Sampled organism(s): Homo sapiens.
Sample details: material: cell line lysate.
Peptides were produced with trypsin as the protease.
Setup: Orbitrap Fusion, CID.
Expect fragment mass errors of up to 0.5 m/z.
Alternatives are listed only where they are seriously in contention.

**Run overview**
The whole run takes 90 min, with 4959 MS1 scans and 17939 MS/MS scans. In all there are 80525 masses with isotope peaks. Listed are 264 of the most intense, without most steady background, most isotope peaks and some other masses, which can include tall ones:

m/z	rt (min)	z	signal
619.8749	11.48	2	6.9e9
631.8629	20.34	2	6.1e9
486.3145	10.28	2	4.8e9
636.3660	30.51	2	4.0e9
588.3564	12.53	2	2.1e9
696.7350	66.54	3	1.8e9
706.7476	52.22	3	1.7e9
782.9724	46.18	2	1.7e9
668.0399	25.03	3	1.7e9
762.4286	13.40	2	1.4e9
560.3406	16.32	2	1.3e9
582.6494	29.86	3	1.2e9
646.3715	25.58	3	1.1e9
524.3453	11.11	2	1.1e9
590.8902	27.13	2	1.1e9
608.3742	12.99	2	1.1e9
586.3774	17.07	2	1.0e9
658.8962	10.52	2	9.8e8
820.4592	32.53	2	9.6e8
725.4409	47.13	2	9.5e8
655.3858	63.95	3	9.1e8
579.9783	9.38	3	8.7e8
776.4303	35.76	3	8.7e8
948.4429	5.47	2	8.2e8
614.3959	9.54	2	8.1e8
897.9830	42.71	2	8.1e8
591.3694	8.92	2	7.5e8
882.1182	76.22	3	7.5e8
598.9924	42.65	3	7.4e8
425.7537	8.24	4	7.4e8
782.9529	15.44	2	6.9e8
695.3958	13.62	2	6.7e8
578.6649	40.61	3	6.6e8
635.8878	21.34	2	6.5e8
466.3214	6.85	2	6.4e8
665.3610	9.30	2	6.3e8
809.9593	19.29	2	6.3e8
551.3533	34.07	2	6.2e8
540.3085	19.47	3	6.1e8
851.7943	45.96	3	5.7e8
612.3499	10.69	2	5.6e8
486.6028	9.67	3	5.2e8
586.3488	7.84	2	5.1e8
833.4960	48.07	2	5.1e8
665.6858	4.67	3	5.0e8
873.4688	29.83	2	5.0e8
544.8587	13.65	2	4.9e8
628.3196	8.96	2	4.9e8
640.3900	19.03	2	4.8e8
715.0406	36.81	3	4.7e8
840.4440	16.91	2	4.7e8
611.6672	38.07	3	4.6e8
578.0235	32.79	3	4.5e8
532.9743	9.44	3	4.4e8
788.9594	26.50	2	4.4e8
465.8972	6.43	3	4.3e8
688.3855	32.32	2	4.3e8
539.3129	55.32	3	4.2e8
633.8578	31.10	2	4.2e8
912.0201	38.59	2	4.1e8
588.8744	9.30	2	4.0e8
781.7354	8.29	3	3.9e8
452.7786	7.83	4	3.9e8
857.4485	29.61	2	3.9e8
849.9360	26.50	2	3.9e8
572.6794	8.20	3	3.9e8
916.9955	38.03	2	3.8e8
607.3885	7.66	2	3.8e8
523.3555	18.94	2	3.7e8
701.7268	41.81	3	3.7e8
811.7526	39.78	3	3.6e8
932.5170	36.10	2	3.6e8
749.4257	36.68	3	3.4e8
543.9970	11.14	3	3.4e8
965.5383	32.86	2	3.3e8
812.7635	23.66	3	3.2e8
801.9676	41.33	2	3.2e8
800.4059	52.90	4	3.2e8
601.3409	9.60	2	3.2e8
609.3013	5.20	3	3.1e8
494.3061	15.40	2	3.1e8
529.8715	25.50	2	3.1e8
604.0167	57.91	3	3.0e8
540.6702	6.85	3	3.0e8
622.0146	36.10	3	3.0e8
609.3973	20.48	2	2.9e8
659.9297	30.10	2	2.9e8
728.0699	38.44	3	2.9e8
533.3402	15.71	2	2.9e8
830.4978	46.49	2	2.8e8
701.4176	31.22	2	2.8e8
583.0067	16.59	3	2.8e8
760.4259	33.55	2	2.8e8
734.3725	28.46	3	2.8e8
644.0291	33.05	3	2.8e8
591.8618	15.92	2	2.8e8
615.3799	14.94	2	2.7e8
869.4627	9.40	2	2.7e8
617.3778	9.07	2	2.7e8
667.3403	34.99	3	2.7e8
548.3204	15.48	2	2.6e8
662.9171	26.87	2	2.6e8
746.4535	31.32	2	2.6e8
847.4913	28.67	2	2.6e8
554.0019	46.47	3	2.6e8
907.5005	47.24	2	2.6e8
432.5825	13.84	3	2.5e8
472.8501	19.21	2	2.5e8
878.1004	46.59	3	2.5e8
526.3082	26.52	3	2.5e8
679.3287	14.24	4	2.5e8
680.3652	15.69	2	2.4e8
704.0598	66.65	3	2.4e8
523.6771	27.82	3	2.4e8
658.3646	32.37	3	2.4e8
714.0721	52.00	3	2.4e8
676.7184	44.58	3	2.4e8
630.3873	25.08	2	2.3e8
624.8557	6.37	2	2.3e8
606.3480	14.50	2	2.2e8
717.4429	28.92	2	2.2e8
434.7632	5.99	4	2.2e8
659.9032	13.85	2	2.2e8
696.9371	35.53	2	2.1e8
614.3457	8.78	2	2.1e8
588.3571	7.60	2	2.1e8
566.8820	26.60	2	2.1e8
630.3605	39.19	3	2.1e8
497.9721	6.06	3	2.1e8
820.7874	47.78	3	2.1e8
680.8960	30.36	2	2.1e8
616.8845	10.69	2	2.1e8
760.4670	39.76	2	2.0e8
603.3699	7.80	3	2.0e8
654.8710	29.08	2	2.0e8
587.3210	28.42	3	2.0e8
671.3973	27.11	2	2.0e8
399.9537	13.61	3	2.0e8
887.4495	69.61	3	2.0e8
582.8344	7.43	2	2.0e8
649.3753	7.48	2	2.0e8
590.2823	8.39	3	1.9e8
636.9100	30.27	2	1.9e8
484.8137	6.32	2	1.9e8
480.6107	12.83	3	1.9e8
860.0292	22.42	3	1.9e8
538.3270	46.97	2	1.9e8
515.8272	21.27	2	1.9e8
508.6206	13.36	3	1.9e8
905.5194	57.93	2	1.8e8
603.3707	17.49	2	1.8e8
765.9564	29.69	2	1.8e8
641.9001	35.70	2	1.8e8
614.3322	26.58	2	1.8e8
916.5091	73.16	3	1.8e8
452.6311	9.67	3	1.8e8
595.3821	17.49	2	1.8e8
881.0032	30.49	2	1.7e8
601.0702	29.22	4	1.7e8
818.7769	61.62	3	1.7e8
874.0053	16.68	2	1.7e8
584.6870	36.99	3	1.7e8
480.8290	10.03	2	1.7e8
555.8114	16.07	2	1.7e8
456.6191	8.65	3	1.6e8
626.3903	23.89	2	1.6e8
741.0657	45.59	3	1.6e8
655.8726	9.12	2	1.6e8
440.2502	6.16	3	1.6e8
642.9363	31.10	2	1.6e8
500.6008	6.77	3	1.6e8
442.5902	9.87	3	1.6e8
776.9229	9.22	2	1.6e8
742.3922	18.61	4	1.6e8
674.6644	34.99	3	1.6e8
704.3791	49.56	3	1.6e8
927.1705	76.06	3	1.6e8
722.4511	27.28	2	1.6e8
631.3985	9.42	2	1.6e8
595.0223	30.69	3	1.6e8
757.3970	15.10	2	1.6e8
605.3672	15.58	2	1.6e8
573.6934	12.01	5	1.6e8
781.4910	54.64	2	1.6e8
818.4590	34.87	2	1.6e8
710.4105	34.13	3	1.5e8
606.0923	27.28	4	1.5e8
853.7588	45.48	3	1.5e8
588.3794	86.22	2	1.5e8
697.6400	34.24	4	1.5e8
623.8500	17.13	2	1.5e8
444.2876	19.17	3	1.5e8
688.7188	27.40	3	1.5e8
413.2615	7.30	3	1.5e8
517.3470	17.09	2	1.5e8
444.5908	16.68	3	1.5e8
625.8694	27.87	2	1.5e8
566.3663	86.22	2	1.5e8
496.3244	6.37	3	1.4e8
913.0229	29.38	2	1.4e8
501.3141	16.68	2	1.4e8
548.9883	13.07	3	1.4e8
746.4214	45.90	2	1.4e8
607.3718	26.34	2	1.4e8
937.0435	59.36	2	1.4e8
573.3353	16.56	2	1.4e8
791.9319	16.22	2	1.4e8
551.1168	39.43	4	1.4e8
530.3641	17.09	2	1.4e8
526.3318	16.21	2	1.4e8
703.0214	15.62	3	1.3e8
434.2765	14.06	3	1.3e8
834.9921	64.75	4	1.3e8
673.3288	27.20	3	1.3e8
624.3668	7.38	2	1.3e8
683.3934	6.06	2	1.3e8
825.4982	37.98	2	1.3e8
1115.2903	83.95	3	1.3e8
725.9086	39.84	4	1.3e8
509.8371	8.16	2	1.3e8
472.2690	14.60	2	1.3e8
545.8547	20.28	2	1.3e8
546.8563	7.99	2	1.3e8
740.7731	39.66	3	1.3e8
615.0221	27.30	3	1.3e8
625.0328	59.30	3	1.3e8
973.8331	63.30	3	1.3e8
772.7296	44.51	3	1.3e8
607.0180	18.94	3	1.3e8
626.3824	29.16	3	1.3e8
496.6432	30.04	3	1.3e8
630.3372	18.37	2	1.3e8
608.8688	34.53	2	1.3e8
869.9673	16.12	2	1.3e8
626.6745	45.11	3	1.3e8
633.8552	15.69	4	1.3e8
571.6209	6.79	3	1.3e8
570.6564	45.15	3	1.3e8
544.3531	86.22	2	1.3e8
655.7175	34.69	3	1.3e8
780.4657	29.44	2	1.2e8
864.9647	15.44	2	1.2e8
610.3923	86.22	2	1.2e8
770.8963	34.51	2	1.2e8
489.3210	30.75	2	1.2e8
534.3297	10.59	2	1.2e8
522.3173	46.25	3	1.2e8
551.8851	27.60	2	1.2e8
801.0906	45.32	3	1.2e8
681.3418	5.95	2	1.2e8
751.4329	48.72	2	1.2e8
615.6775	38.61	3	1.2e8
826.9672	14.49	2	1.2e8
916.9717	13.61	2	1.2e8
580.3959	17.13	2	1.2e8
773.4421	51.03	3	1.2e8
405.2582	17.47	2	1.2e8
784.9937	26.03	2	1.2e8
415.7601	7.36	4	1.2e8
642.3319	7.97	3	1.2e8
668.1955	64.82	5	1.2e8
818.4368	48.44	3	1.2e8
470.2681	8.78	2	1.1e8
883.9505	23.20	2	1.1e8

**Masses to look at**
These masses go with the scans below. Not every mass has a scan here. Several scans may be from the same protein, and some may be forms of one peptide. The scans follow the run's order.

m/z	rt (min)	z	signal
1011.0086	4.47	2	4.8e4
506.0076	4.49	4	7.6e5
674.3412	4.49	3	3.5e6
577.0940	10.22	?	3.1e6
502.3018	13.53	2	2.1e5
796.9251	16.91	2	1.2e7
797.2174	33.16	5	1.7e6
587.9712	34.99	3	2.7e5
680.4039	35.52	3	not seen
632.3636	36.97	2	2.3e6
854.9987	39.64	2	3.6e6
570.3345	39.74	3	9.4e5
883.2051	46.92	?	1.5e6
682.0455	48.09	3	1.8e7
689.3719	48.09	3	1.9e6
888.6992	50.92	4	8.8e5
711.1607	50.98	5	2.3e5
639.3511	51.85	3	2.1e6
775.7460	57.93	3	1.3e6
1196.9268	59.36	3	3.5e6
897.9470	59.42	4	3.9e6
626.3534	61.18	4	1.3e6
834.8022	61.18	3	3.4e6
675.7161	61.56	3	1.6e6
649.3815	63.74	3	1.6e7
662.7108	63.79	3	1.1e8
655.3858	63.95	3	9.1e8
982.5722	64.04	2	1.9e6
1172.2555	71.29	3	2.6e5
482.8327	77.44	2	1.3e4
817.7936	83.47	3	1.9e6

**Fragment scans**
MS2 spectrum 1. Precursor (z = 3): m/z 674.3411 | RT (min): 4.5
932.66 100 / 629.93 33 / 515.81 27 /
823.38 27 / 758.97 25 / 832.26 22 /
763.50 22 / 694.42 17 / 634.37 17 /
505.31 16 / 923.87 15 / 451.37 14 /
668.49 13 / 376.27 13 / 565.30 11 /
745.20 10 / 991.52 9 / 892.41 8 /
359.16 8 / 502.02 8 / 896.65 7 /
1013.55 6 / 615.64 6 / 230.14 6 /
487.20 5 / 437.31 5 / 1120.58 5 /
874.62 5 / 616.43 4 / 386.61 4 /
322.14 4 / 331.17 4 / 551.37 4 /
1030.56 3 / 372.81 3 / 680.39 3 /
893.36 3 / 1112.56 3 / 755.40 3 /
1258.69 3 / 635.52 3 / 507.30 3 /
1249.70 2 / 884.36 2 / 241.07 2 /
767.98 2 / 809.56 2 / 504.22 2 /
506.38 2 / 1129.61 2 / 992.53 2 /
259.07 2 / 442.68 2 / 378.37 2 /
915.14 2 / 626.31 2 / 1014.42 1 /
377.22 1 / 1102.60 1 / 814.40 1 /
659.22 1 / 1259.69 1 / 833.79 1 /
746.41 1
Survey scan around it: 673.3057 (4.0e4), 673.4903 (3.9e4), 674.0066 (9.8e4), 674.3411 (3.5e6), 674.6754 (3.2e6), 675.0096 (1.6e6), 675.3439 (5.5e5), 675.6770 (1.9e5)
Suggested sequence: (tmt)-EQREEEVEEEEK(tmt)
Assignment confidence: 99%
Next best: -
Source protein: HIRA-interacting protein 3 (HIRIP3, Q9BW71)
Fragment assignments:
- 629.93: b8 2+
- 515.81: b6 2+
- 758.97: b10 2+ or y10-H2O 2+
- 832.26: y11 2+
- 763.50: y4
- 694.42: b9 2+
- 634.37: y3
- 505.31: y2
- 451.37: b5 2+
- 668.49: prec-H2O 3+
- 376.27: y1
- 565.30: b7 2+
- 991.52: y6
- 892.41: y5
- 359.16: b1
- 1120.58: y7
- 386.61: b4 2+
- 322.14: b3 2+
- 331.17: a1
- 1030.56: b6
- 893.36: y5 iso1
- 1112.56: b7-NH3
- 755.40: b4-NH3
- 1258.69: b8
- 635.52: y3 iso1
- 1249.70: y8
- 884.36: b5-NH3
- 767.98: y10 2+
- 506.38: y2 iso1
- 1129.61: b7
- 992.53: y6 iso1
- 377.22: y1 iso1
- 1259.69: b8 iso1

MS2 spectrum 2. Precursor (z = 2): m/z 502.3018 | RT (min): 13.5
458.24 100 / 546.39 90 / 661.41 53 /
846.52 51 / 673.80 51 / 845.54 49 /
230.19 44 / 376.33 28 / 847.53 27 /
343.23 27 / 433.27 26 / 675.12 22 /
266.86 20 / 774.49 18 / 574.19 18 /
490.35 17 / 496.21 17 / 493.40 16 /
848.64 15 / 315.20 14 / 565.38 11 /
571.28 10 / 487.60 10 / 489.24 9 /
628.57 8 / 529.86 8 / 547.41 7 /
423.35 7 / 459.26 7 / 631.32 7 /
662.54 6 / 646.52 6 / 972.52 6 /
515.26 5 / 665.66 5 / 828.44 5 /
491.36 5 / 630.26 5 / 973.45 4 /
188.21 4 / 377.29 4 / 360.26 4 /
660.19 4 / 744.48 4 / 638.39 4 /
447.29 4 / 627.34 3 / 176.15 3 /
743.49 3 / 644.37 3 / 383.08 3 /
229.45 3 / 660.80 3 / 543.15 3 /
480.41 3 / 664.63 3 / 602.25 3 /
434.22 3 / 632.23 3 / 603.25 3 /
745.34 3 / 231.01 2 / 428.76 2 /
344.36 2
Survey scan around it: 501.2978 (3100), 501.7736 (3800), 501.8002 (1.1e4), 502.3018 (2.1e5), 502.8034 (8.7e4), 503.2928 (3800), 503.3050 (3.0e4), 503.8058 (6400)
Suggested sequence: unassigned

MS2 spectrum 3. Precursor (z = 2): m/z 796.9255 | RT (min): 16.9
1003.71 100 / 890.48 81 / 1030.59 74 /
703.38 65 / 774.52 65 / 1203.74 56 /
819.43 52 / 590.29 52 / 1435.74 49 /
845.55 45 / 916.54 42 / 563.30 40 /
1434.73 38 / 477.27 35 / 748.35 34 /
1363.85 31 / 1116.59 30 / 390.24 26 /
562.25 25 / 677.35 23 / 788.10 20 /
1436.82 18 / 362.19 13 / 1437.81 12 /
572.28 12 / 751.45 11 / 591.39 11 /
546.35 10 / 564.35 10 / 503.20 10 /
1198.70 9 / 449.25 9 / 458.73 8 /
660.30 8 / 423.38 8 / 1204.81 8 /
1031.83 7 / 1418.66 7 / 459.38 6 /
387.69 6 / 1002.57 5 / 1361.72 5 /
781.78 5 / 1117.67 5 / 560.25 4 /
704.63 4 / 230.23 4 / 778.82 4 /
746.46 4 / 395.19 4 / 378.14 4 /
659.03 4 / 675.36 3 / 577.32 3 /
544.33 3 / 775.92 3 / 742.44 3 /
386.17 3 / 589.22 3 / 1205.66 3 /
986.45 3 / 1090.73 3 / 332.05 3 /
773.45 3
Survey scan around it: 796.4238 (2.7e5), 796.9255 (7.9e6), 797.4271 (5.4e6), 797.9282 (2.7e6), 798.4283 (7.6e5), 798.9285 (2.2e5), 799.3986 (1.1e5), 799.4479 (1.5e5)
Suggested sequence: (tmt)-C(cam)SILAAANPAYGR
Assignment confidence: 99%
Next best: -
Source protein: DNA replication licensing factor MCM7 (MCM7, P33993)
Fragment assignments:
- 1003.71: y10
- 890.48: y9
- 1030.59: b8
- 703.38: b4
- 774.52: b5
- 1203.74: y12
- 819.43: y8
- 590.29: b3
- 845.55: b6
- 916.54: b7
- 563.30: y5
- 477.27: b2
- 748.35: y7
- 1116.59: y11
- 390.24: b1
- 562.25: a3
- 677.35: y6
- 788.10: prec-H2O 2+
- 362.19: a1
- 572.28: b3-H2O
- 591.39: b3 iso1
- 546.35: y5-NH3
- 564.35: y5 iso1
- 1198.70: b10
- 449.25: a2 or y4-NH3
- 660.30: y6-NH3
- 1204.81: y12 iso1
- 1418.66: b12
- 459.38: b2-H2O
- 1002.57: a8
- 1361.72: b11
- 1117.67: y11 iso1
- 746.46: a5
- 395.19: y3
- 378.14: y3-NH3
- 675.36: a4
- 986.45: y10-NH3

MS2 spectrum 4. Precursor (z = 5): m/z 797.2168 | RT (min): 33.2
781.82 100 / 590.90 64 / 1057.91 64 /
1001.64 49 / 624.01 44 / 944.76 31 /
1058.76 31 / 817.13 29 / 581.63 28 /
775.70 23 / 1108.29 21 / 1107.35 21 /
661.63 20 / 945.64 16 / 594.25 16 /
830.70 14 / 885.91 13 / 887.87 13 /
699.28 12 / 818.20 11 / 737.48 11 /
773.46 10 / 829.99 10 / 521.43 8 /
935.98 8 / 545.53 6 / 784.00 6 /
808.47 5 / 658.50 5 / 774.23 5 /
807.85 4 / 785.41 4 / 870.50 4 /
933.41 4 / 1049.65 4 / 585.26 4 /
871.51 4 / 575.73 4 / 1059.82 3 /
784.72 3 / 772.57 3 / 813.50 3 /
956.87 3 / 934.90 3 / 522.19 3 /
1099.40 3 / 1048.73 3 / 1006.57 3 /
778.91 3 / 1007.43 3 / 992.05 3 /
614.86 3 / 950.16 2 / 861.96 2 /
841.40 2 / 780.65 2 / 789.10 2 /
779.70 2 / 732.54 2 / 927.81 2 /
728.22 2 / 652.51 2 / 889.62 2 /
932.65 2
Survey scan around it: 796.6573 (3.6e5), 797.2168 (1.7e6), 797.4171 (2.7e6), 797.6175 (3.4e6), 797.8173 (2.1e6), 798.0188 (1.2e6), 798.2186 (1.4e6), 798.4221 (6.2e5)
Suggested sequence: (tmt)-K(tmt)GEREEMQDAHVILNDITEEC(cam)RPPSSLITR
Assignment confidence: 99%
Next best: -
Source protein: Integrin-linked kinase-associated serine/threonine phosphatase 2C (ILKAP, Q9H0C8)
Fragment assignments:
- 781.82: b9 2+
- 1057.91: y18 2+
- 944.76: y16 2+
- 817.13: b10 2+
- 775.70: b16 3+
- 1107.35: y19 2+
- 594.25: b6 2+ or y10 2+
- 885.91: b11 2+
- 887.87: y15 2+
- 773.46: y7 or b3
- 829.99: y14 2+
- 870.50: y8

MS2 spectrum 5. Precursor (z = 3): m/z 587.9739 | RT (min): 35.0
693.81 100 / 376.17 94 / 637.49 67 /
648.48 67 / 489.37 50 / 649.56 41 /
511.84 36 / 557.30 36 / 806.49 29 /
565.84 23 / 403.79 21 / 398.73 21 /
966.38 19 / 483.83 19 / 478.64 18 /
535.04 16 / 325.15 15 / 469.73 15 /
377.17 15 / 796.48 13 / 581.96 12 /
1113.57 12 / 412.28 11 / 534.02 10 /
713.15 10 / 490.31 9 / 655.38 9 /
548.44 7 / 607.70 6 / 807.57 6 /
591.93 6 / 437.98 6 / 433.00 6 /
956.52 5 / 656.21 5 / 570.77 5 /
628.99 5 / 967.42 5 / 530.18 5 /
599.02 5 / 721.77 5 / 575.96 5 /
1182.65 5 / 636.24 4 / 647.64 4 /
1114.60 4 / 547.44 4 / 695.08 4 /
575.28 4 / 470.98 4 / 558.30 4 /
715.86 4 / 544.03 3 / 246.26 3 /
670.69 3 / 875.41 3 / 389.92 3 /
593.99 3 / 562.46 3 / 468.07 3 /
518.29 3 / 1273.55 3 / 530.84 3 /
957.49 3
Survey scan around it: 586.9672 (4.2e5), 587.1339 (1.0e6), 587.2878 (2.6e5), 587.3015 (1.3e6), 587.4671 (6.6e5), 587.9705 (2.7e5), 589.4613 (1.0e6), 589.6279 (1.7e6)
Suggested sequence: (tmt)-DNAYLC(cam)FC(cam)LK(tmt)
Assignment confidence: 99%
Next best: -
Source protein: Neurogenic locus notch homolog protein 1 (NOTCH1, P46531)
Fragment assignments:
- 693.81: b9 2+
- 376.17: y1
- 637.49: b8 2+
- 489.37: y2
- 557.30: b7 2+
- 806.49: b5
- 403.79: b5 2+
- 398.73: y4 2+
- 966.38: b6
- 483.83: b6 2+
- 478.64: y5 2+
- 325.15: y3 2+
- 377.17: y1 iso1
- 796.48: y4
- 581.96: prec-H2O 3+
- 1113.57: b7
- 490.31: y2 iso1
- 548.44: b7-H2O 2+
- 807.57: b5 iso1
- 956.52: y5
- 967.42: b6 iso1
- 530.18: b3
- 1114.60: b7 iso1
- 1273.55: b8
- 957.49: y5 iso1

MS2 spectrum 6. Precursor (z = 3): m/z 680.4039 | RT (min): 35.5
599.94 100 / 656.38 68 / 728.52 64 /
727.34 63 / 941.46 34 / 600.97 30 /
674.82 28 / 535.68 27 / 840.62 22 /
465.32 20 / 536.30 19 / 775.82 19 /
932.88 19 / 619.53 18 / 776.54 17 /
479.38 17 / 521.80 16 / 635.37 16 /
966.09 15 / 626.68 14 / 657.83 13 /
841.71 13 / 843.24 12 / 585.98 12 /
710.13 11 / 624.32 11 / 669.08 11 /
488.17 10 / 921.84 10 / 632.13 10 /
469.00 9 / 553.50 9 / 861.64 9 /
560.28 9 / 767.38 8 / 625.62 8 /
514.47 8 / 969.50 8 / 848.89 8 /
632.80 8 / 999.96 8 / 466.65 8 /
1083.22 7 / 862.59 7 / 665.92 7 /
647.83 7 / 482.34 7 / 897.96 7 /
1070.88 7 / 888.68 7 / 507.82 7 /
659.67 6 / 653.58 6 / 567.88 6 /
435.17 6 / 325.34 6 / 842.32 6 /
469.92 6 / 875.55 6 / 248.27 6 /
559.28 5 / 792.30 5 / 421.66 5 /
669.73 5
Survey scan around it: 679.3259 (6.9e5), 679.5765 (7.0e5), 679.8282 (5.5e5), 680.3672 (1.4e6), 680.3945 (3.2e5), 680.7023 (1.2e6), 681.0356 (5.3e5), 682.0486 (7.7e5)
Suggested sequence: (tmt)-RSLEQNIQLPAALLSR as its M+1 isotope
Assignment confidence: 99%
Next best: -
Source protein: DNA replication licensing factor MCM7 (MCM7, P33993)
Fragment assignments:
- 599.94: b8 2+
- 656.38: b9 2+
- 727.34: y7
- 535.68: b7 2+
- 775.82: b12 2+
- 932.88: b15 2+
- 479.38: b6 2+
- 843.24: b5
- 488.17: y4
- 559.28: y5

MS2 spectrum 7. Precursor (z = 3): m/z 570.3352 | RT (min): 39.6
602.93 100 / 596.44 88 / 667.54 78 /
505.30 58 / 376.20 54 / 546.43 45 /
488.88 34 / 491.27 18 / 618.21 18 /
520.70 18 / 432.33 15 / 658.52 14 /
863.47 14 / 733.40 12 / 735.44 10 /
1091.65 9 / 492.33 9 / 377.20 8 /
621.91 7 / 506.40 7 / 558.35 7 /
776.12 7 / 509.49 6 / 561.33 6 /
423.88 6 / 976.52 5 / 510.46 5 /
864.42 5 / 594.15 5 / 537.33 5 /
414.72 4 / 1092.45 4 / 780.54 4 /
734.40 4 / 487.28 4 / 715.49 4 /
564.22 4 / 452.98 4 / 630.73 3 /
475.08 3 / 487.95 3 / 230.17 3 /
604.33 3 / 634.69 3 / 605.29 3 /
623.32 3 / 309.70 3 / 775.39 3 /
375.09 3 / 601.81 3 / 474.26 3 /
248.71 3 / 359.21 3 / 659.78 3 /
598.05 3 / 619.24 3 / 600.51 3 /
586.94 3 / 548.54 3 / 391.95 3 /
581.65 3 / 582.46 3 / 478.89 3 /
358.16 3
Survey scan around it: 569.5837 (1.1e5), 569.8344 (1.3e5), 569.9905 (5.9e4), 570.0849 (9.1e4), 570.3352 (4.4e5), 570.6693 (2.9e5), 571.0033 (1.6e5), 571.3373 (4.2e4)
Suggested sequence: (tmt)-FGSTLQLDLEK(tmt)
Assignment confidence: 99%
Next best: -
Source protein: R3H and coiled-coil domain-containing protein 1 (R3HCC1, Q9Y3T6)
Fragment assignments:
- 602.93: b9 2+
- 667.54: b10 2+
- 505.30: y2
- 376.20: y1
- 546.43: b8 2+
- 488.88: b7 2+
- 618.21: y3
- 432.33: b6 2+
- 658.52: b10-H2O 2+ or y10-NH3 2+
- 863.47: b6
- 733.40: y4
- 735.44: b5
- 1091.65: b8
- 506.40: y2 iso1
- 976.52: b7
- 864.42: b6 iso1
- 1092.45: b8 iso1
- 734.40: y4 iso1
- 487.28: y2-H2O
- 487.95: y6 2+
- 604.33: b4-H2O
- 309.70: y3 2+
- 619.24: y3 iso1

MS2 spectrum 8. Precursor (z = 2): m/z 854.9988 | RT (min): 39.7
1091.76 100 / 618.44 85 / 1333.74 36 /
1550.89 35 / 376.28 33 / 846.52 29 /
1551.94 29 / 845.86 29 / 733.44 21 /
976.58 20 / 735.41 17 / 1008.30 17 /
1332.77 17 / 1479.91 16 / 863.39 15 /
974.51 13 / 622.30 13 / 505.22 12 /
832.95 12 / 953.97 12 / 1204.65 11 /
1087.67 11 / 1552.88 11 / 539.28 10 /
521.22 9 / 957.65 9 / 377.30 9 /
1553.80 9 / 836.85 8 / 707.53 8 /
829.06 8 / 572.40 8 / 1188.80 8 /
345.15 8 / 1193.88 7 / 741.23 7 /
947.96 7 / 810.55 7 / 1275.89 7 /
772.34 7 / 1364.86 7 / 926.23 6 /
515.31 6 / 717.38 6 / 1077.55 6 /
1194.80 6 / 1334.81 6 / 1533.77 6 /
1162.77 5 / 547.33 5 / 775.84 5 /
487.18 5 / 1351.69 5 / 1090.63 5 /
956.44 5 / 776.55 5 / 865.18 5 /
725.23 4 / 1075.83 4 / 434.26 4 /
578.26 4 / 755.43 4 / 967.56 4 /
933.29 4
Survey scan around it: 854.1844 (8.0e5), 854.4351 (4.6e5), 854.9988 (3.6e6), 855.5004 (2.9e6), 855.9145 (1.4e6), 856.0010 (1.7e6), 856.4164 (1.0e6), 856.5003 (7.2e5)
Same neutral mass as scan 7, at another charge and at about the same time. Shared peaks include that scan's b5, b6, b7, b8, y1, y2, y3 and y4.
Suggested sequence: (tmt)-FGSTLQLDLEK(tmt)
Assignment confidence: 99%
Next best: -
Source protein: R3H and coiled-coil domain-containing protein 1 (R3HCC1, Q9Y3T6)
Fragment assignments:
- 1091.76: b8
- 618.44: y3
- 1333.74: b10
- 376.28: y1
- 846.52: y5
- 845.86: prec-H2O 2+
- 733.44: y4
- 976.58: b7
- 735.41: b5
- 1332.77: y10
- 863.39: b6
- 974.51: y6
- 622.30: b4
- 505.22: y2
- 1204.65: b9
- 1087.67: y7
- 521.22: b3
- 957.65: y6-NH3
- 1188.80: y8
- 1275.89: y9
- 717.38: b5-H2O
- 1334.81: b10 iso1
- 434.26: b2

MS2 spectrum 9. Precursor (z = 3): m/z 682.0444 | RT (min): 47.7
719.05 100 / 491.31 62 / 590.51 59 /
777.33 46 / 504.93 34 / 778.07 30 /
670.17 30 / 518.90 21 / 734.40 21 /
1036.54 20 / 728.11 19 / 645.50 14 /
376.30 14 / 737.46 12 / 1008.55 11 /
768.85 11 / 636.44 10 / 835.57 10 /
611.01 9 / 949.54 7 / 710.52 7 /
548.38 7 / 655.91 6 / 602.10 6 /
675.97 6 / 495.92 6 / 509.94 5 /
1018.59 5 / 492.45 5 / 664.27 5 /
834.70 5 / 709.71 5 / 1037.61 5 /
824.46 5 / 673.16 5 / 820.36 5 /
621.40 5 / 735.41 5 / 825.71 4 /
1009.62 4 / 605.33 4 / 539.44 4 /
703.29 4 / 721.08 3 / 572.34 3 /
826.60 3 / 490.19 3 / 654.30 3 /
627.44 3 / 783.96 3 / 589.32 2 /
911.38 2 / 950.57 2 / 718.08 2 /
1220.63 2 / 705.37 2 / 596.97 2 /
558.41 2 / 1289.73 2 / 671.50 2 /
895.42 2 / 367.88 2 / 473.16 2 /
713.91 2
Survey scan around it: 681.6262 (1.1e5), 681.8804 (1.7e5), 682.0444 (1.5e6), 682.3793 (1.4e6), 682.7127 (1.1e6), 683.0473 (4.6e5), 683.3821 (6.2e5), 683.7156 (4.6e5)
Suggested sequence: (tmt)-MFLITNSPSSFVDK(tmt)
Assignment confidence: 99%
Next best: -
Source protein: 5'-nucleotidase domain-containing protein 3 (NT5DC3, Q86UY8)
Fragment assignments:
- 719.05: b11-H2O 2+
- 491.31: y2
- 590.51: y3
- 777.33: b12 2+
- 504.93: y7 2+
- 518.90: b7 2+
- 734.40: b4
- 1036.54: b7
- 728.11: b11 2+
- 645.50: b10-H2O 2+
- 376.30: y1
- 737.46: y4
- 1008.55: y7
- 835.57: b5
- 611.01: b9 2+
- 949.54: b6
- 548.38: y8 2+
- 655.91: y10 2+
- 1018.59: b7-H2O
- 492.45: y2 iso1
- 1037.61: b7 iso1
- 824.46: y5
- 621.40: b3
- 735.41: b4 iso1
- 1009.62: y7 iso1
- 605.33: y9 2+
- 572.34: y3-H2O
- 490.19: b2-H2O
- 911.38: y6
- 950.57: b6 iso1
- 1220.63: b9

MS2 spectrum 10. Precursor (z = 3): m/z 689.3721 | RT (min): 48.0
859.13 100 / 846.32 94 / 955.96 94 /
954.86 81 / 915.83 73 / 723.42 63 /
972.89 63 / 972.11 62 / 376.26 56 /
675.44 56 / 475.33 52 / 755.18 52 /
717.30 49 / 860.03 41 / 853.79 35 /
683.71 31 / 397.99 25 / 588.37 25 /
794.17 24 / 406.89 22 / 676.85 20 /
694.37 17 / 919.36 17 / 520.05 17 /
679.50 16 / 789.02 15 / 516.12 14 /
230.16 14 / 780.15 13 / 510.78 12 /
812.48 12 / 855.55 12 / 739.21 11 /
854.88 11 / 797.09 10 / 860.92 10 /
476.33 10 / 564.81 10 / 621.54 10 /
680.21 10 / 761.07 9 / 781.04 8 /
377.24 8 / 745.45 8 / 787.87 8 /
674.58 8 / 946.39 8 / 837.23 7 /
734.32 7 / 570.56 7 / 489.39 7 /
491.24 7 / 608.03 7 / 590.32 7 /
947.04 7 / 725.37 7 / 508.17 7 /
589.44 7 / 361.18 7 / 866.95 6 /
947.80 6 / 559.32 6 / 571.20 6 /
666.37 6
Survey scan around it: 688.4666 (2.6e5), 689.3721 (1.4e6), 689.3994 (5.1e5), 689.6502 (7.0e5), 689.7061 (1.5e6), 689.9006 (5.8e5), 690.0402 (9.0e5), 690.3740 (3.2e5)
Suggested sequence: no peptide assigned

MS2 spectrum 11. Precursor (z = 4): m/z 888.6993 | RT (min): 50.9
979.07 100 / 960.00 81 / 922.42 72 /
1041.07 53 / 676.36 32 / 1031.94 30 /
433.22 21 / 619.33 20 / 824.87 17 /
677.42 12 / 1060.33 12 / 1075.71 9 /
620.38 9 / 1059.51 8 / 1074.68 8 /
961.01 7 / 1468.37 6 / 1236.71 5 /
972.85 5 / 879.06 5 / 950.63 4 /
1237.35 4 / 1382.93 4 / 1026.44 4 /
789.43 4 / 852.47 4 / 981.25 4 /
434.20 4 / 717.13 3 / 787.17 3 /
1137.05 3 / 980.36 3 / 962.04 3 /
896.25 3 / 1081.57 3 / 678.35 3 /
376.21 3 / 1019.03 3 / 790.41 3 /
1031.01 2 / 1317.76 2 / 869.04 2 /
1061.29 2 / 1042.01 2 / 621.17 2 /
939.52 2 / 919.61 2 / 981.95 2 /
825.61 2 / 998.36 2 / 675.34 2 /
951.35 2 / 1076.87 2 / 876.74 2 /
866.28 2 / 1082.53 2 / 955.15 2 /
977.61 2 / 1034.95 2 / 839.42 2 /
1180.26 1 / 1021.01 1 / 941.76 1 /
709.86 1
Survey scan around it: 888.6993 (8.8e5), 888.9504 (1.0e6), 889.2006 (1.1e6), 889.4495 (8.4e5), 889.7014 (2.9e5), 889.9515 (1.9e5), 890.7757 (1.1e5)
Suggested sequence: (tmt)-WLHC(cam)DAC(cam)EDVC(cam)DK(tmt)PLLYEIGWGK(tmt)
Assignment confidence: 99%
Next best: -
Source protein: Peptide-N(4)-(N-acetyl-beta-glucosaminyl)asparagine amidase (NGLY1, Q96IV0)
Fragment assignments:
- 676.36: y4
- 433.22: y2
- 619.33: y3
- 824.87: b16 3+
- 677.42: y4 iso1
- 620.38: y3 iso1
- 1059.51: y14-H2O 2+ or b22 3+
- 1074.68: b13 2+
- 789.43: y5
- 434.20: y2 iso1
- 1081.57: y7
- 376.21: y1
- 1019.03: y13 2+
- 1317.76: b17 2+
- 1082.53: y7 iso1

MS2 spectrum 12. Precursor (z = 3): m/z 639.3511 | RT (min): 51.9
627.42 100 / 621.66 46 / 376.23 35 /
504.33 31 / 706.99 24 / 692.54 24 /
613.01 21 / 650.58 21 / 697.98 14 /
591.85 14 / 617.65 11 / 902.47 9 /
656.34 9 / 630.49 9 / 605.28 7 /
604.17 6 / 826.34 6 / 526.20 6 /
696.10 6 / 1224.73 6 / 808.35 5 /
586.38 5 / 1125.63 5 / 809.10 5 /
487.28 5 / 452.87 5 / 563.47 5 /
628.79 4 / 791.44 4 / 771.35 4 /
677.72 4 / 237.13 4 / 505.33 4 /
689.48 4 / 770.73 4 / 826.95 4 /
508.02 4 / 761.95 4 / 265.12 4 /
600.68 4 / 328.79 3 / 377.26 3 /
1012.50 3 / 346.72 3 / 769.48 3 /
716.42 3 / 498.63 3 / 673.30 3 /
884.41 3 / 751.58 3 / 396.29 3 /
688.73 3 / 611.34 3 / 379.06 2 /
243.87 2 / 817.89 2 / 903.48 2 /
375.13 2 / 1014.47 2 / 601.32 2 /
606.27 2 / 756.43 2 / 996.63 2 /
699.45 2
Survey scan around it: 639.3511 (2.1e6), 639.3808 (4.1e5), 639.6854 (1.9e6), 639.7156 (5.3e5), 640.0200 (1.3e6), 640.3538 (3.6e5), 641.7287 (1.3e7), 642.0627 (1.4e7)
Suggested sequence: TYNFLPEFLVSTQK(tmt)
Assignment confidence: 99%
Next best: -
Source protein: Leukocyte elastase inhibitor (SERPINB1, P30740)
Fragment assignments:
- 376.23: y1
- 504.33: y2
- 706.99: b12 2+
- 692.54: y4
- 613.01: b10 2+
- 697.98: b12-H2O 2+
- 656.34: b11 2+
- 630.49: y9-H2O 2+
- 605.28: y3
- 526.20: b4
- 696.10: y10 2+
- 1224.73: b10
- 1125.63: b9
- 487.28: y2-NH3
- 563.47: b9 2+
- 791.44: y5
- 237.13: a2
- 505.33: y2 iso1
- 265.12: b2
- 377.26: y1 iso1
- 1012.50: b8
- 769.48: y11 2+
- 379.06: b3
- 606.27: y3 iso1

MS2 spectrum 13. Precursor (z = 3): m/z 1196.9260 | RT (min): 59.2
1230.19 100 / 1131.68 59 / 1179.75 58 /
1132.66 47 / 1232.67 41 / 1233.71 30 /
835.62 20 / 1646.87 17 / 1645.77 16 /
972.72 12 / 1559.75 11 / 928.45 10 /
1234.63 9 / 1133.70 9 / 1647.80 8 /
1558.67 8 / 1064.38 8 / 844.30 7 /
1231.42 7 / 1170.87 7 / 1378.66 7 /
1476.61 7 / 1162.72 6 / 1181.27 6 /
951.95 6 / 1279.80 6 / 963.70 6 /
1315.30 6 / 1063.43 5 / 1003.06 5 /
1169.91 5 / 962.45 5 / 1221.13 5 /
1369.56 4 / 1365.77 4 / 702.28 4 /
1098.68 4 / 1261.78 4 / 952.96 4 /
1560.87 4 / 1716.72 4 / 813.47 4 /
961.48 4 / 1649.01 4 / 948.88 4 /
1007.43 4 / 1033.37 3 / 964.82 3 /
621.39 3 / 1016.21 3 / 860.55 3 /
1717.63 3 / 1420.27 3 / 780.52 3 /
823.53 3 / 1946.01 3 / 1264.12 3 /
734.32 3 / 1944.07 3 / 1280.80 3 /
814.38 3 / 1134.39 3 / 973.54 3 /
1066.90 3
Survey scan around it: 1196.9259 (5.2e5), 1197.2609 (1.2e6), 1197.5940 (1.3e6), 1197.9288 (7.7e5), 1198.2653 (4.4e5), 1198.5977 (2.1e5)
Suggested sequence: (tmt)-QTQSWTAVTPQQTWASPAEVVDLTLDEDSR
Assignment confidence: 99%
Next best: -
Source protein: Protein ARK2N (ARK2N, Q96B23)
Fragment assignments:
- 1131.68: b8
- 1132.66: b8 iso1
- 1232.67: b9
- 1233.71: b9 iso1
- 835.62: y7
- 1646.87: y15 iso1
- 1645.77: y15
- 972.72: b15 2+
- 1558.67: y14
- 1064.38: b17 2+
- 1162.72: y10
- 951.95: y17 2+
- 963.70: b15-H2O 2+
- 1063.43: y9
- 1261.78: y11
- 1716.72: y16
- 961.48: b6
- 621.39: y5
- 1016.21: b16 2+
- 860.55: b5
- 1717.63: y16 iso1
- 823.53: y15 2+
- 734.32: y6
- 1944.07: b15

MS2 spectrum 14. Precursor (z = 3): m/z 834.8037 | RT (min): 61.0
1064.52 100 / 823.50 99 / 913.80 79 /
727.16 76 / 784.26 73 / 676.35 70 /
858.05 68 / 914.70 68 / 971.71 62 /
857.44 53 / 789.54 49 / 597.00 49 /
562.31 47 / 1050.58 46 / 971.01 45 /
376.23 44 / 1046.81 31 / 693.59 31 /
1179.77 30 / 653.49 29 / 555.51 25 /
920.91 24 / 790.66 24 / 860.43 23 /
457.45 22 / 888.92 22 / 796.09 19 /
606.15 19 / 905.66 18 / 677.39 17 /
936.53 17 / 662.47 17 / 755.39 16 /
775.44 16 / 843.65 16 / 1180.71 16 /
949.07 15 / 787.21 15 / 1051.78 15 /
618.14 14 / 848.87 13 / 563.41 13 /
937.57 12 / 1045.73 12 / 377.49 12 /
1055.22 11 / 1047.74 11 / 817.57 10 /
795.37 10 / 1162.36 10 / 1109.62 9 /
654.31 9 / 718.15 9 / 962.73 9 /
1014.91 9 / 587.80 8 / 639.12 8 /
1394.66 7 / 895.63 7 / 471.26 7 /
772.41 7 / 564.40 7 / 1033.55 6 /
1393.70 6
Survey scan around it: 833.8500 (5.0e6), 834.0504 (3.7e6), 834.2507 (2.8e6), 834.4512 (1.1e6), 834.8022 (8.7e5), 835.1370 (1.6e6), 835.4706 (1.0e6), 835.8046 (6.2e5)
Suggested sequence: (tmt)-QLFHGTPVTIENFLNWK(tmt)
Assignment confidence: 99%
Next best: -
Source protein: RWD domain-containing protein 1 (RWDD1, Q9H446)
Fragment assignments:
- 1064.52: b16 2+
- 913.80: b14 2+
- 727.16: b11 2+
- 784.26: b12 2+
- 676.35: y3
- 857.44: b13 2+
- 789.54: y4
- 597.00: b9-H2O 2+
- 562.31: y2
- 1050.58: y6
- 971.01: b15 2+
- 376.23: y1
- 1179.77: y7
- 653.49: b10-H2O 2+
- 555.51: b8 2+
- 790.66: y4 iso1
- 457.45: b6 2+
- 606.15: b9 2+
- 677.39: y3 iso1
- 936.53: y5
- 662.47: b10 2+
- 755.39: b4
- 1180.71: y7 iso1
- 563.41: y2 iso1
- 937.57: y5 iso1
- 1055.22: b16-H2O 2+
- 795.37: y11 2+ or b5-NH3
- 1109.62: b8
- 895.63: b6-H2O
- 471.26: b2
- 772.41: y4-NH3
- 1033.55: y6-NH3
- 1393.70: y9

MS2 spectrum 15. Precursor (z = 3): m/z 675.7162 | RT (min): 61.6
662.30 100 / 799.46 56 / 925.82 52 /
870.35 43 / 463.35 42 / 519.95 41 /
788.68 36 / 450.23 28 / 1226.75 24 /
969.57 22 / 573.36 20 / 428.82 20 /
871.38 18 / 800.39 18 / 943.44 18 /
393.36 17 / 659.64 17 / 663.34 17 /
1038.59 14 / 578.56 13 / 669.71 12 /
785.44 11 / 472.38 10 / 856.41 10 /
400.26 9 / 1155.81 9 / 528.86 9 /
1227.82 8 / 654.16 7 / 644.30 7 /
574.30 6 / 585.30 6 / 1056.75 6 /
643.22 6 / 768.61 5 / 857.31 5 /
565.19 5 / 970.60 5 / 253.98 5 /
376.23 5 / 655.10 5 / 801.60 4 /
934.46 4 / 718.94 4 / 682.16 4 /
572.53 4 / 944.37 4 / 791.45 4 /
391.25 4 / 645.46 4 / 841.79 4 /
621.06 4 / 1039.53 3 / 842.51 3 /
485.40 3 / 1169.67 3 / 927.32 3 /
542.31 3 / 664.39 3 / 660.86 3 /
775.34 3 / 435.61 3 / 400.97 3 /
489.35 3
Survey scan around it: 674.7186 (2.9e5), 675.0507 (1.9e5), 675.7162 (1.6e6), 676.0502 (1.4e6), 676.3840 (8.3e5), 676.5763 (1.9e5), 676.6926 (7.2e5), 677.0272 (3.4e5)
Suggested sequence: (tmt)-ITEVLASLVAHPDFQR
Assignment confidence: 99%
Next best: -
Source protein: 2-oxoglutarate and iron-dependent oxygenase JMJD4 (JMJD4, Q9H9V9)
Fragment assignments:
- 662.30: y5
- 799.46: y6
- 925.82: b15 2+
- 870.35: y7
- 519.95: b8-H2O 2+
- 788.68: b13 2+
- 450.23: y3
- 1226.75: b10
- 969.57: y8
- 573.36: b3
- 428.82: b6 2+
- 871.38: y7 iso1
- 800.39: y6 iso1
- 943.44: b7
- 393.36: b5 2+
- 663.34: y5 iso1
- 1038.59: b8-H2O
- 578.56: b9 2+
- 669.71: prec-H2O 3+
- 785.44: b5
- 472.38: b7 2+
- 856.41: b6
- 400.26: y6 2+
- 1155.81: b9
- 528.86: b8 2+
- 1227.82: b10 iso1
- 574.30: b3 iso1
- 585.30: y10 2+
- 1056.75: b8
- 857.31: b6 iso1
- 565.19: y4
- 970.60: y8 iso1
- 944.37: b7 iso1
- 791.45: y14 2+
- 1039.53: b8-H2O iso1
- 485.40: y8 2+
- 1169.67: y10

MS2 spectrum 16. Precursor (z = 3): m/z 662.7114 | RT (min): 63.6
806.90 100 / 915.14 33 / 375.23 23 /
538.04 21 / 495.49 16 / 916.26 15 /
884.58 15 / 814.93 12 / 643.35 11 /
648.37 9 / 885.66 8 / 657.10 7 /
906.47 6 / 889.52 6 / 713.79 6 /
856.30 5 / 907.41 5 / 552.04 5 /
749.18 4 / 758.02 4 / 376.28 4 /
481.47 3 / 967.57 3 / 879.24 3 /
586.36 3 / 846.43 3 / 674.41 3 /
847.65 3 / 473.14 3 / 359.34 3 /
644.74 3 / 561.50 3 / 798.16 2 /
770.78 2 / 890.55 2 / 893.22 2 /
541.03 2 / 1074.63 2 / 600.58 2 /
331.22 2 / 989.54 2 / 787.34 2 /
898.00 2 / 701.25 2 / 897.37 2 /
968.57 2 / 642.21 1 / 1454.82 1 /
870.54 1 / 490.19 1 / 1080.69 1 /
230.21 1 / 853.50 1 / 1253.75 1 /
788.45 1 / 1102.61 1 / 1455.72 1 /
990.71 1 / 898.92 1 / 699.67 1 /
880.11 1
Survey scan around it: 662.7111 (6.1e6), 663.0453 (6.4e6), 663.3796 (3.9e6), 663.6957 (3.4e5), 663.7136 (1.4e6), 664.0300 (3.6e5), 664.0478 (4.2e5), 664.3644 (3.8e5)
Suggested sequence: not identified

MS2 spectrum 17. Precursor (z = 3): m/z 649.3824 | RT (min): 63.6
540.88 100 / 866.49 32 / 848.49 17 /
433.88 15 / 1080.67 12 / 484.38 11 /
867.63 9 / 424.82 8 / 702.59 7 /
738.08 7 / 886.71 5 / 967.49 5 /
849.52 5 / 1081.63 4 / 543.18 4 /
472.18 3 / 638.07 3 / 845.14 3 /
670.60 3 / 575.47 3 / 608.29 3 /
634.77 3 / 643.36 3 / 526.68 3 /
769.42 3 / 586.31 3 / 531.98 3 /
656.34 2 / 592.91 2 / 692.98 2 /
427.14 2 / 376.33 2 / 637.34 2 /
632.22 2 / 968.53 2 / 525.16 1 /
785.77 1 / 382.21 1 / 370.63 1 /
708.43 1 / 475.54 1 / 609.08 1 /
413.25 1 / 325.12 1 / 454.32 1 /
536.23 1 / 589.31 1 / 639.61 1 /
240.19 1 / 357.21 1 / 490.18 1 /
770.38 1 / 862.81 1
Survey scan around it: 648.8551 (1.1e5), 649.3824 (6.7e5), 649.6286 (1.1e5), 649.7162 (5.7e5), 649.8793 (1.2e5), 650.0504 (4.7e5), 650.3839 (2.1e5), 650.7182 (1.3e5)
Suggested sequence: (tmt)-EGGLGPLNIPLLADVT(-h2o)R
Assignment confidence: 80%
Next best: (tmt)-EGGLGPLNIPLLAD(-h2o)VTR 5%
Source protein: Peroxiredoxin-2 (PRDX2, P32119)
Fragment assignments for the first candidate:
- 540.88: b9 2+
- 866.49: y8
- 848.49: y8-H2O
- 433.88: y8 2+
- 1080.67: b9
- 484.38: b8 2+
- 867.63: y8 iso1
- 424.82: y8-H2O 2+
- 702.59: b12 2+
- 886.71: b16 2+
- 967.49: b8
- 849.52: y8-H2O iso1
- 1081.63: b9 iso1
- 543.18: y5
- 472.18: y4
- 845.14: b15 2+
- 769.42: y7
- 586.31: b4
- 656.34: y6
- 968.53: b8 iso1
- 770.38: y7 iso1

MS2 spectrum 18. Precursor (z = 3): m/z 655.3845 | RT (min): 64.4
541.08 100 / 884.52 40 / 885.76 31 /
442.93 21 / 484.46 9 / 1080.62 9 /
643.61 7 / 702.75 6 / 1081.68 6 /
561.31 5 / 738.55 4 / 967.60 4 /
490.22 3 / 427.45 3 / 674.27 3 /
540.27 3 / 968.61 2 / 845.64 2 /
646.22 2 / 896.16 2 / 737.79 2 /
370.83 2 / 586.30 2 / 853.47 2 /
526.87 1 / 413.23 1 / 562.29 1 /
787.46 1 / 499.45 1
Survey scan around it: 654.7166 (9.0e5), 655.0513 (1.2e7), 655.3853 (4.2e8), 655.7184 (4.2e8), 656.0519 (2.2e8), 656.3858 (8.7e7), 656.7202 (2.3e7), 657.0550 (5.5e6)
Suggested sequence: (tmt)-EGGLGPLNIPLLADVTR
Assignment confidence: 99%
Next best: -
Source protein: Peroxiredoxin-2 (PRDX2, P32119)
Fragment assignments:
- 541.08: b9 2+
- 884.52: y8
- 442.93: y8 2+
- 484.46: b8 2+
- 1080.62: b9
- 702.75: b12 2+
- 1081.68: b9 iso1
- 561.31: y5
- 967.60: b8
- 490.22: y4
- 427.45: b7 2+
- 674.27: y6
- 968.61: b8 iso1
- 586.30: b4
- 853.47: b7
- 562.29: y5 iso1
- 787.46: y7

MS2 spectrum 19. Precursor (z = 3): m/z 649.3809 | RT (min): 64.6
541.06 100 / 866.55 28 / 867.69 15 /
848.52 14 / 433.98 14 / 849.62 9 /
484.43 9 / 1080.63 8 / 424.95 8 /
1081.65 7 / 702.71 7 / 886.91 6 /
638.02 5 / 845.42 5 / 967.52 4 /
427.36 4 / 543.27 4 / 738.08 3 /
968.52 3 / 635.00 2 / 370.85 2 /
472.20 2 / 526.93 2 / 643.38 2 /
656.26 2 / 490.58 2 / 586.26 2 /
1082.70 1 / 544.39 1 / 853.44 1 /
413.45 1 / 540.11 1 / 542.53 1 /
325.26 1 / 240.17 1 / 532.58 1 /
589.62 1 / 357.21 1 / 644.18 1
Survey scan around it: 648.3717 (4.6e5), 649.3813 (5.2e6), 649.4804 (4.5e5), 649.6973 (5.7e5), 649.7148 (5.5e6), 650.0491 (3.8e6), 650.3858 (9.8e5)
Compared with scan 18, the neutral mass is about 18.01 Da lighter. Shared peaks include scan 18's b7, b7 2+, b8, b8 2+, b9, b9 2+ and b12 2+. Moved by the same mass, divided by the ion's charge: scan 18's y4 to 472.20, y5 to 543.27, y8 to 866.55, y8 2+ to 433.98.
Suggested sequence: (tmt)-EGGLGPLNIPLLADVT(-h2o)R
Assignment confidence: 80%
Next best: (tmt)-EGGLGPLNIPLLAD(-h2o)VTR 10%
Source protein: Peroxiredoxin-2 (PRDX2, P32119)
Fragment assignments for the first candidate:
- 541.06: b9 2+
- 866.55: y8
- 867.69: y8 iso1
- 848.52: y8-H2O
- 433.98: y8 2+
- 849.62: y8-H2O iso1
- 484.43: b8 2+
- 1080.63: b9
- 424.95: y8-H2O 2+
- 1081.65: b9 iso1
- 702.71: b12 2+
- 967.52: b8
- 427.36: b7 2+
- 543.27: y5
- 738.08: b13 2+
- 968.52: b8 iso1
- 370.85: b6 2+
- 472.20: y4
- 643.38: b5
- 544.39: y5 iso1
- 853.44: b7
- 357.21: y3

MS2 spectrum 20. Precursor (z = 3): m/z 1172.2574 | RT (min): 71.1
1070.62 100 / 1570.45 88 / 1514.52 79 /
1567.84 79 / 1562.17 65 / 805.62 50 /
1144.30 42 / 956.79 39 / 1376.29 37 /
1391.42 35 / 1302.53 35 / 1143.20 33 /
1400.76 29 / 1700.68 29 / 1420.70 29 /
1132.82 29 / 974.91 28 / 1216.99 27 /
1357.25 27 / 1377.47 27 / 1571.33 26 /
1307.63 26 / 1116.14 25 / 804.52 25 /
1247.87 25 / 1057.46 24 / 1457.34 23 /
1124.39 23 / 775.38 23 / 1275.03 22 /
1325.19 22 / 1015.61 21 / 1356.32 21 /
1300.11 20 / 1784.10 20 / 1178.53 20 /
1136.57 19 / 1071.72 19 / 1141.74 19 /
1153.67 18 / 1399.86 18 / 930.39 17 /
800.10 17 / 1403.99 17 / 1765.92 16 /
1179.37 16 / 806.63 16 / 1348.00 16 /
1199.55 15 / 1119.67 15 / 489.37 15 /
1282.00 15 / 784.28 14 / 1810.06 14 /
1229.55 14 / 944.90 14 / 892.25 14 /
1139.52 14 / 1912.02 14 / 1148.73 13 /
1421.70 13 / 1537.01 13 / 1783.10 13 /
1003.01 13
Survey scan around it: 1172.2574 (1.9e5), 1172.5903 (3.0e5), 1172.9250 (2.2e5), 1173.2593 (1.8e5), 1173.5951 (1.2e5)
Suggested sequence: (tmt)-YPDEAPLYEIFSQENLEDNDVSDILK(tmt)
Assignment confidence: 99%
Next best: -
Source protein: RWD domain-containing protein 1 (RWDD1, Q9H446)
Fragment assignments:
- 1570.45: b25 2+
- 1567.84: b11
- 1562.17: y25 2+
- 805.62: b5
- 956.79: b14 2+
- 1391.42: y22 2+
- 1420.70: b10
- 1132.82: y8
- 974.91: y15 2+
- 1307.63: b9
- 804.52: y5
- 1247.87: y9
- 1457.34: b23 2+
- 1015.61: b7
- 1178.53: b8
- 1399.86: b22 2+
- 1179.37: b8 iso1
- 806.63: b5 iso1
- 489.37: y2
- 892.25: b13 2+
- 1912.02: b14
- 1421.70: b10 iso1
- 1783.10: b13

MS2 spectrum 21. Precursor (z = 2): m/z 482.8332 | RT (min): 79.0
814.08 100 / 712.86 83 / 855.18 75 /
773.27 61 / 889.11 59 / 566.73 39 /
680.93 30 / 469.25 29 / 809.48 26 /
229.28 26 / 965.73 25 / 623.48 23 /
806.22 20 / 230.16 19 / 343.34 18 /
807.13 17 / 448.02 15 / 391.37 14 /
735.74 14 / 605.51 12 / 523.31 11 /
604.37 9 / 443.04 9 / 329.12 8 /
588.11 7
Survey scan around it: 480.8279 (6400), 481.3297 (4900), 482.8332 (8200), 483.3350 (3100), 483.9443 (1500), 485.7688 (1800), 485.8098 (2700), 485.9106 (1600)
Suggested sequence: none found

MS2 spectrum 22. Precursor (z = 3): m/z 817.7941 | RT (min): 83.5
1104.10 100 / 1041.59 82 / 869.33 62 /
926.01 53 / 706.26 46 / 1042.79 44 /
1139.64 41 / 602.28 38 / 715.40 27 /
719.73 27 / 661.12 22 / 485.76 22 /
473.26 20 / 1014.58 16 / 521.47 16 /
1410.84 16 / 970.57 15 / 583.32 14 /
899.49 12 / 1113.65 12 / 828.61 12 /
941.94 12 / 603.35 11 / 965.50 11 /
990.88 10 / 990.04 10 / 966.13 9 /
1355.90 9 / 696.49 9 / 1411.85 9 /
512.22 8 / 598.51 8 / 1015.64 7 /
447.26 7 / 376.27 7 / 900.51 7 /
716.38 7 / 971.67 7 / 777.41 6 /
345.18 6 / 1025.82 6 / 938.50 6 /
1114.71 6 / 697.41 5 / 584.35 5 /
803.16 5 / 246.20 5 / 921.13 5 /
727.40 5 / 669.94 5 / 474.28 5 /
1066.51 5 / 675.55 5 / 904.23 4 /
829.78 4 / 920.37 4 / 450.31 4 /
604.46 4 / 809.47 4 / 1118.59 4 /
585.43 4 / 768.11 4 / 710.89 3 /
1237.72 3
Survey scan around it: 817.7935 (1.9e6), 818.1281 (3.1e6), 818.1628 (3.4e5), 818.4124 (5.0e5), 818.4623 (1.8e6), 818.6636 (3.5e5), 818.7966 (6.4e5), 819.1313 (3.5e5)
Suggested sequence: (tmt)-LAALEGDAAPSLVDALLEQVAR
Assignment confidence: 99%
Next best: -
Source protein: TNFAIP3-interacting protein 2 (TNIP2, Q8NFZ5)
Fragment assignments:
- 1104.10: b20 2+
- 1041.59: b9
- 869.33: b16 2+
- 926.01: b17 2+
- 706.26: y13 2+
- 1042.79: b9 iso1
- 602.28: y5
- 715.40: y6
- 719.73: b13 2+
- 661.12: b12-H2O 2+
- 485.76: b8 2+
- 473.26: y4
- 1014.58: y9
- 521.47: b9 2+
- 1410.84: y13
- 970.57: b8
- 899.49: b7 or y8
- 1113.65: y10
- 828.61: y7
- 603.35: y5 iso1
- 990.04: b18 2+
- 1411.85: y13 iso1
- 598.51: b4
- 1015.64: y9 iso1
- 716.38: y6 iso1
- 971.67: b8 iso1
- 345.18: y3
- 1114.71: y10 iso1
- 246.20: y2
- 727.40: b5
- 669.94: b12 2+
- 474.28: y4 iso1
- 829.78: y7 iso1

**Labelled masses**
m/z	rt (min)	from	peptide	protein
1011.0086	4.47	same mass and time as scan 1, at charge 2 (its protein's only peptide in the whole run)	(tmt)-EQREEEVEEEEK(tmt)	HIRIP3 (rests on one peptide)
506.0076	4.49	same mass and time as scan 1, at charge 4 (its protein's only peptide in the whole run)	(tmt)-EQREEEVEEEEK(tmt)	HIRIP3 (rests on one peptide)
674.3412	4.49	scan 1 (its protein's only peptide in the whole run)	(tmt)-EQREEEVEEEEK(tmt)	HIRIP3 (rests on one peptide)
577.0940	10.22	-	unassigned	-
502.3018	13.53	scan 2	unassigned	-
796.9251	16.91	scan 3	(tmt)-C(cam)SILAAANPAYGR	MCM7
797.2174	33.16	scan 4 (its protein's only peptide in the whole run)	(tmt)-K(tmt)GEREEMQDAHVILNDITEEC(cam)RPPSSLITR	ILKAP (rests on one peptide)
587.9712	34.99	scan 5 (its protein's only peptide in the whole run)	(tmt)-DNAYLC(cam)FC(cam)LK(tmt)	NOTCH1 (rests on one peptide)
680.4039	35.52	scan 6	(tmt)-RSLEQNIQLPAALLSR as its M+1 isotope	MCM7
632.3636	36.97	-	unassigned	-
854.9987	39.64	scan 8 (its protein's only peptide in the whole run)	(tmt)-FGSTLQLDLEK(tmt)	R3HCC1 (rests on one peptide)
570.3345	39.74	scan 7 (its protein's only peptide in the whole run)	(tmt)-FGSTLQLDLEK(tmt)	R3HCC1 (rests on one peptide)
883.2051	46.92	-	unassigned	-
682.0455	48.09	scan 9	(tmt)-MFLITNSPSSFVDK(tmt)	NT5DC3
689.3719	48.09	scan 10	unassigned	-
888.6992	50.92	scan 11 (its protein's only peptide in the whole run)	(tmt)-WLHC(cam)DAC(cam)EDVC(cam)DK(tmt)PLLYEIGWGK(tmt)	NGLY1 (rests on one peptide)
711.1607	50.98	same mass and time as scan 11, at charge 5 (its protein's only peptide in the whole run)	(tmt)-WLHC(cam)DAC(cam)EDVC(cam)DK(tmt)PLLYEIGWGK(tmt)	NGLY1 (rests on one peptide)
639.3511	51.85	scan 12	TYNFLPEFLVSTQK(tmt)	SERPINB1
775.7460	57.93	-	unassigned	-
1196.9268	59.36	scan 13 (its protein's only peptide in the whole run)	(tmt)-QTQSWTAVTPQQTWASPAEVVDLTLDEDSR	ARK2N (rests on one peptide)
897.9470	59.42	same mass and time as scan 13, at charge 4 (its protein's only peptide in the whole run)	(tmt)-QTQSWTAVTPQQTWASPAEVVDLTLDEDSR	ARK2N (rests on one peptide)
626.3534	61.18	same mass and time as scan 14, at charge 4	(tmt)-QLFHGTPVTIENFLNWK(tmt)	RWDD1
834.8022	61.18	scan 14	(tmt)-QLFHGTPVTIENFLNWK(tmt)	RWDD1
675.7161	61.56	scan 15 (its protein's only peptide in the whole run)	(tmt)-ITEVLASLVAHPDFQR	JMJD4 (rests on one peptide)
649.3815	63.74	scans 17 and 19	(tmt)-EGGLGPLNIPLLADVT(-h2o)R (site uncertain)	PRDX2
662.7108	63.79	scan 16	unassigned	-
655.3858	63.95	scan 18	(tmt)-EGGLGPLNIPLLADVTR	PRDX2
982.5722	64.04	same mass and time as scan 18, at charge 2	(tmt)-EGGLGPLNIPLLADVTR	PRDX2
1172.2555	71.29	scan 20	(tmt)-YPDEAPLYEIFSQENLEDNDVSDILK(tmt)	RWDD1
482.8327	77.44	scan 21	unassigned	-
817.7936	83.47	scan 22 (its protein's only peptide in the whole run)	(tmt)-LAALEGDAAPSLVDALLEQVAR	TNIP2 (rests on one peptide)

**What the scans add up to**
- Scans 3 and 6: 2 peptides of DNA replication licensing factor MCM7 (MCM7, P33993). These scans cover residues 482-494 and 499-514 of its 719 residues.
- Scans 14 and 20: 2 peptides of RWD domain-containing protein 1 (RWDD1, Q9H446). These scans cover residues 60-85 and 139-155 of its 243 residues.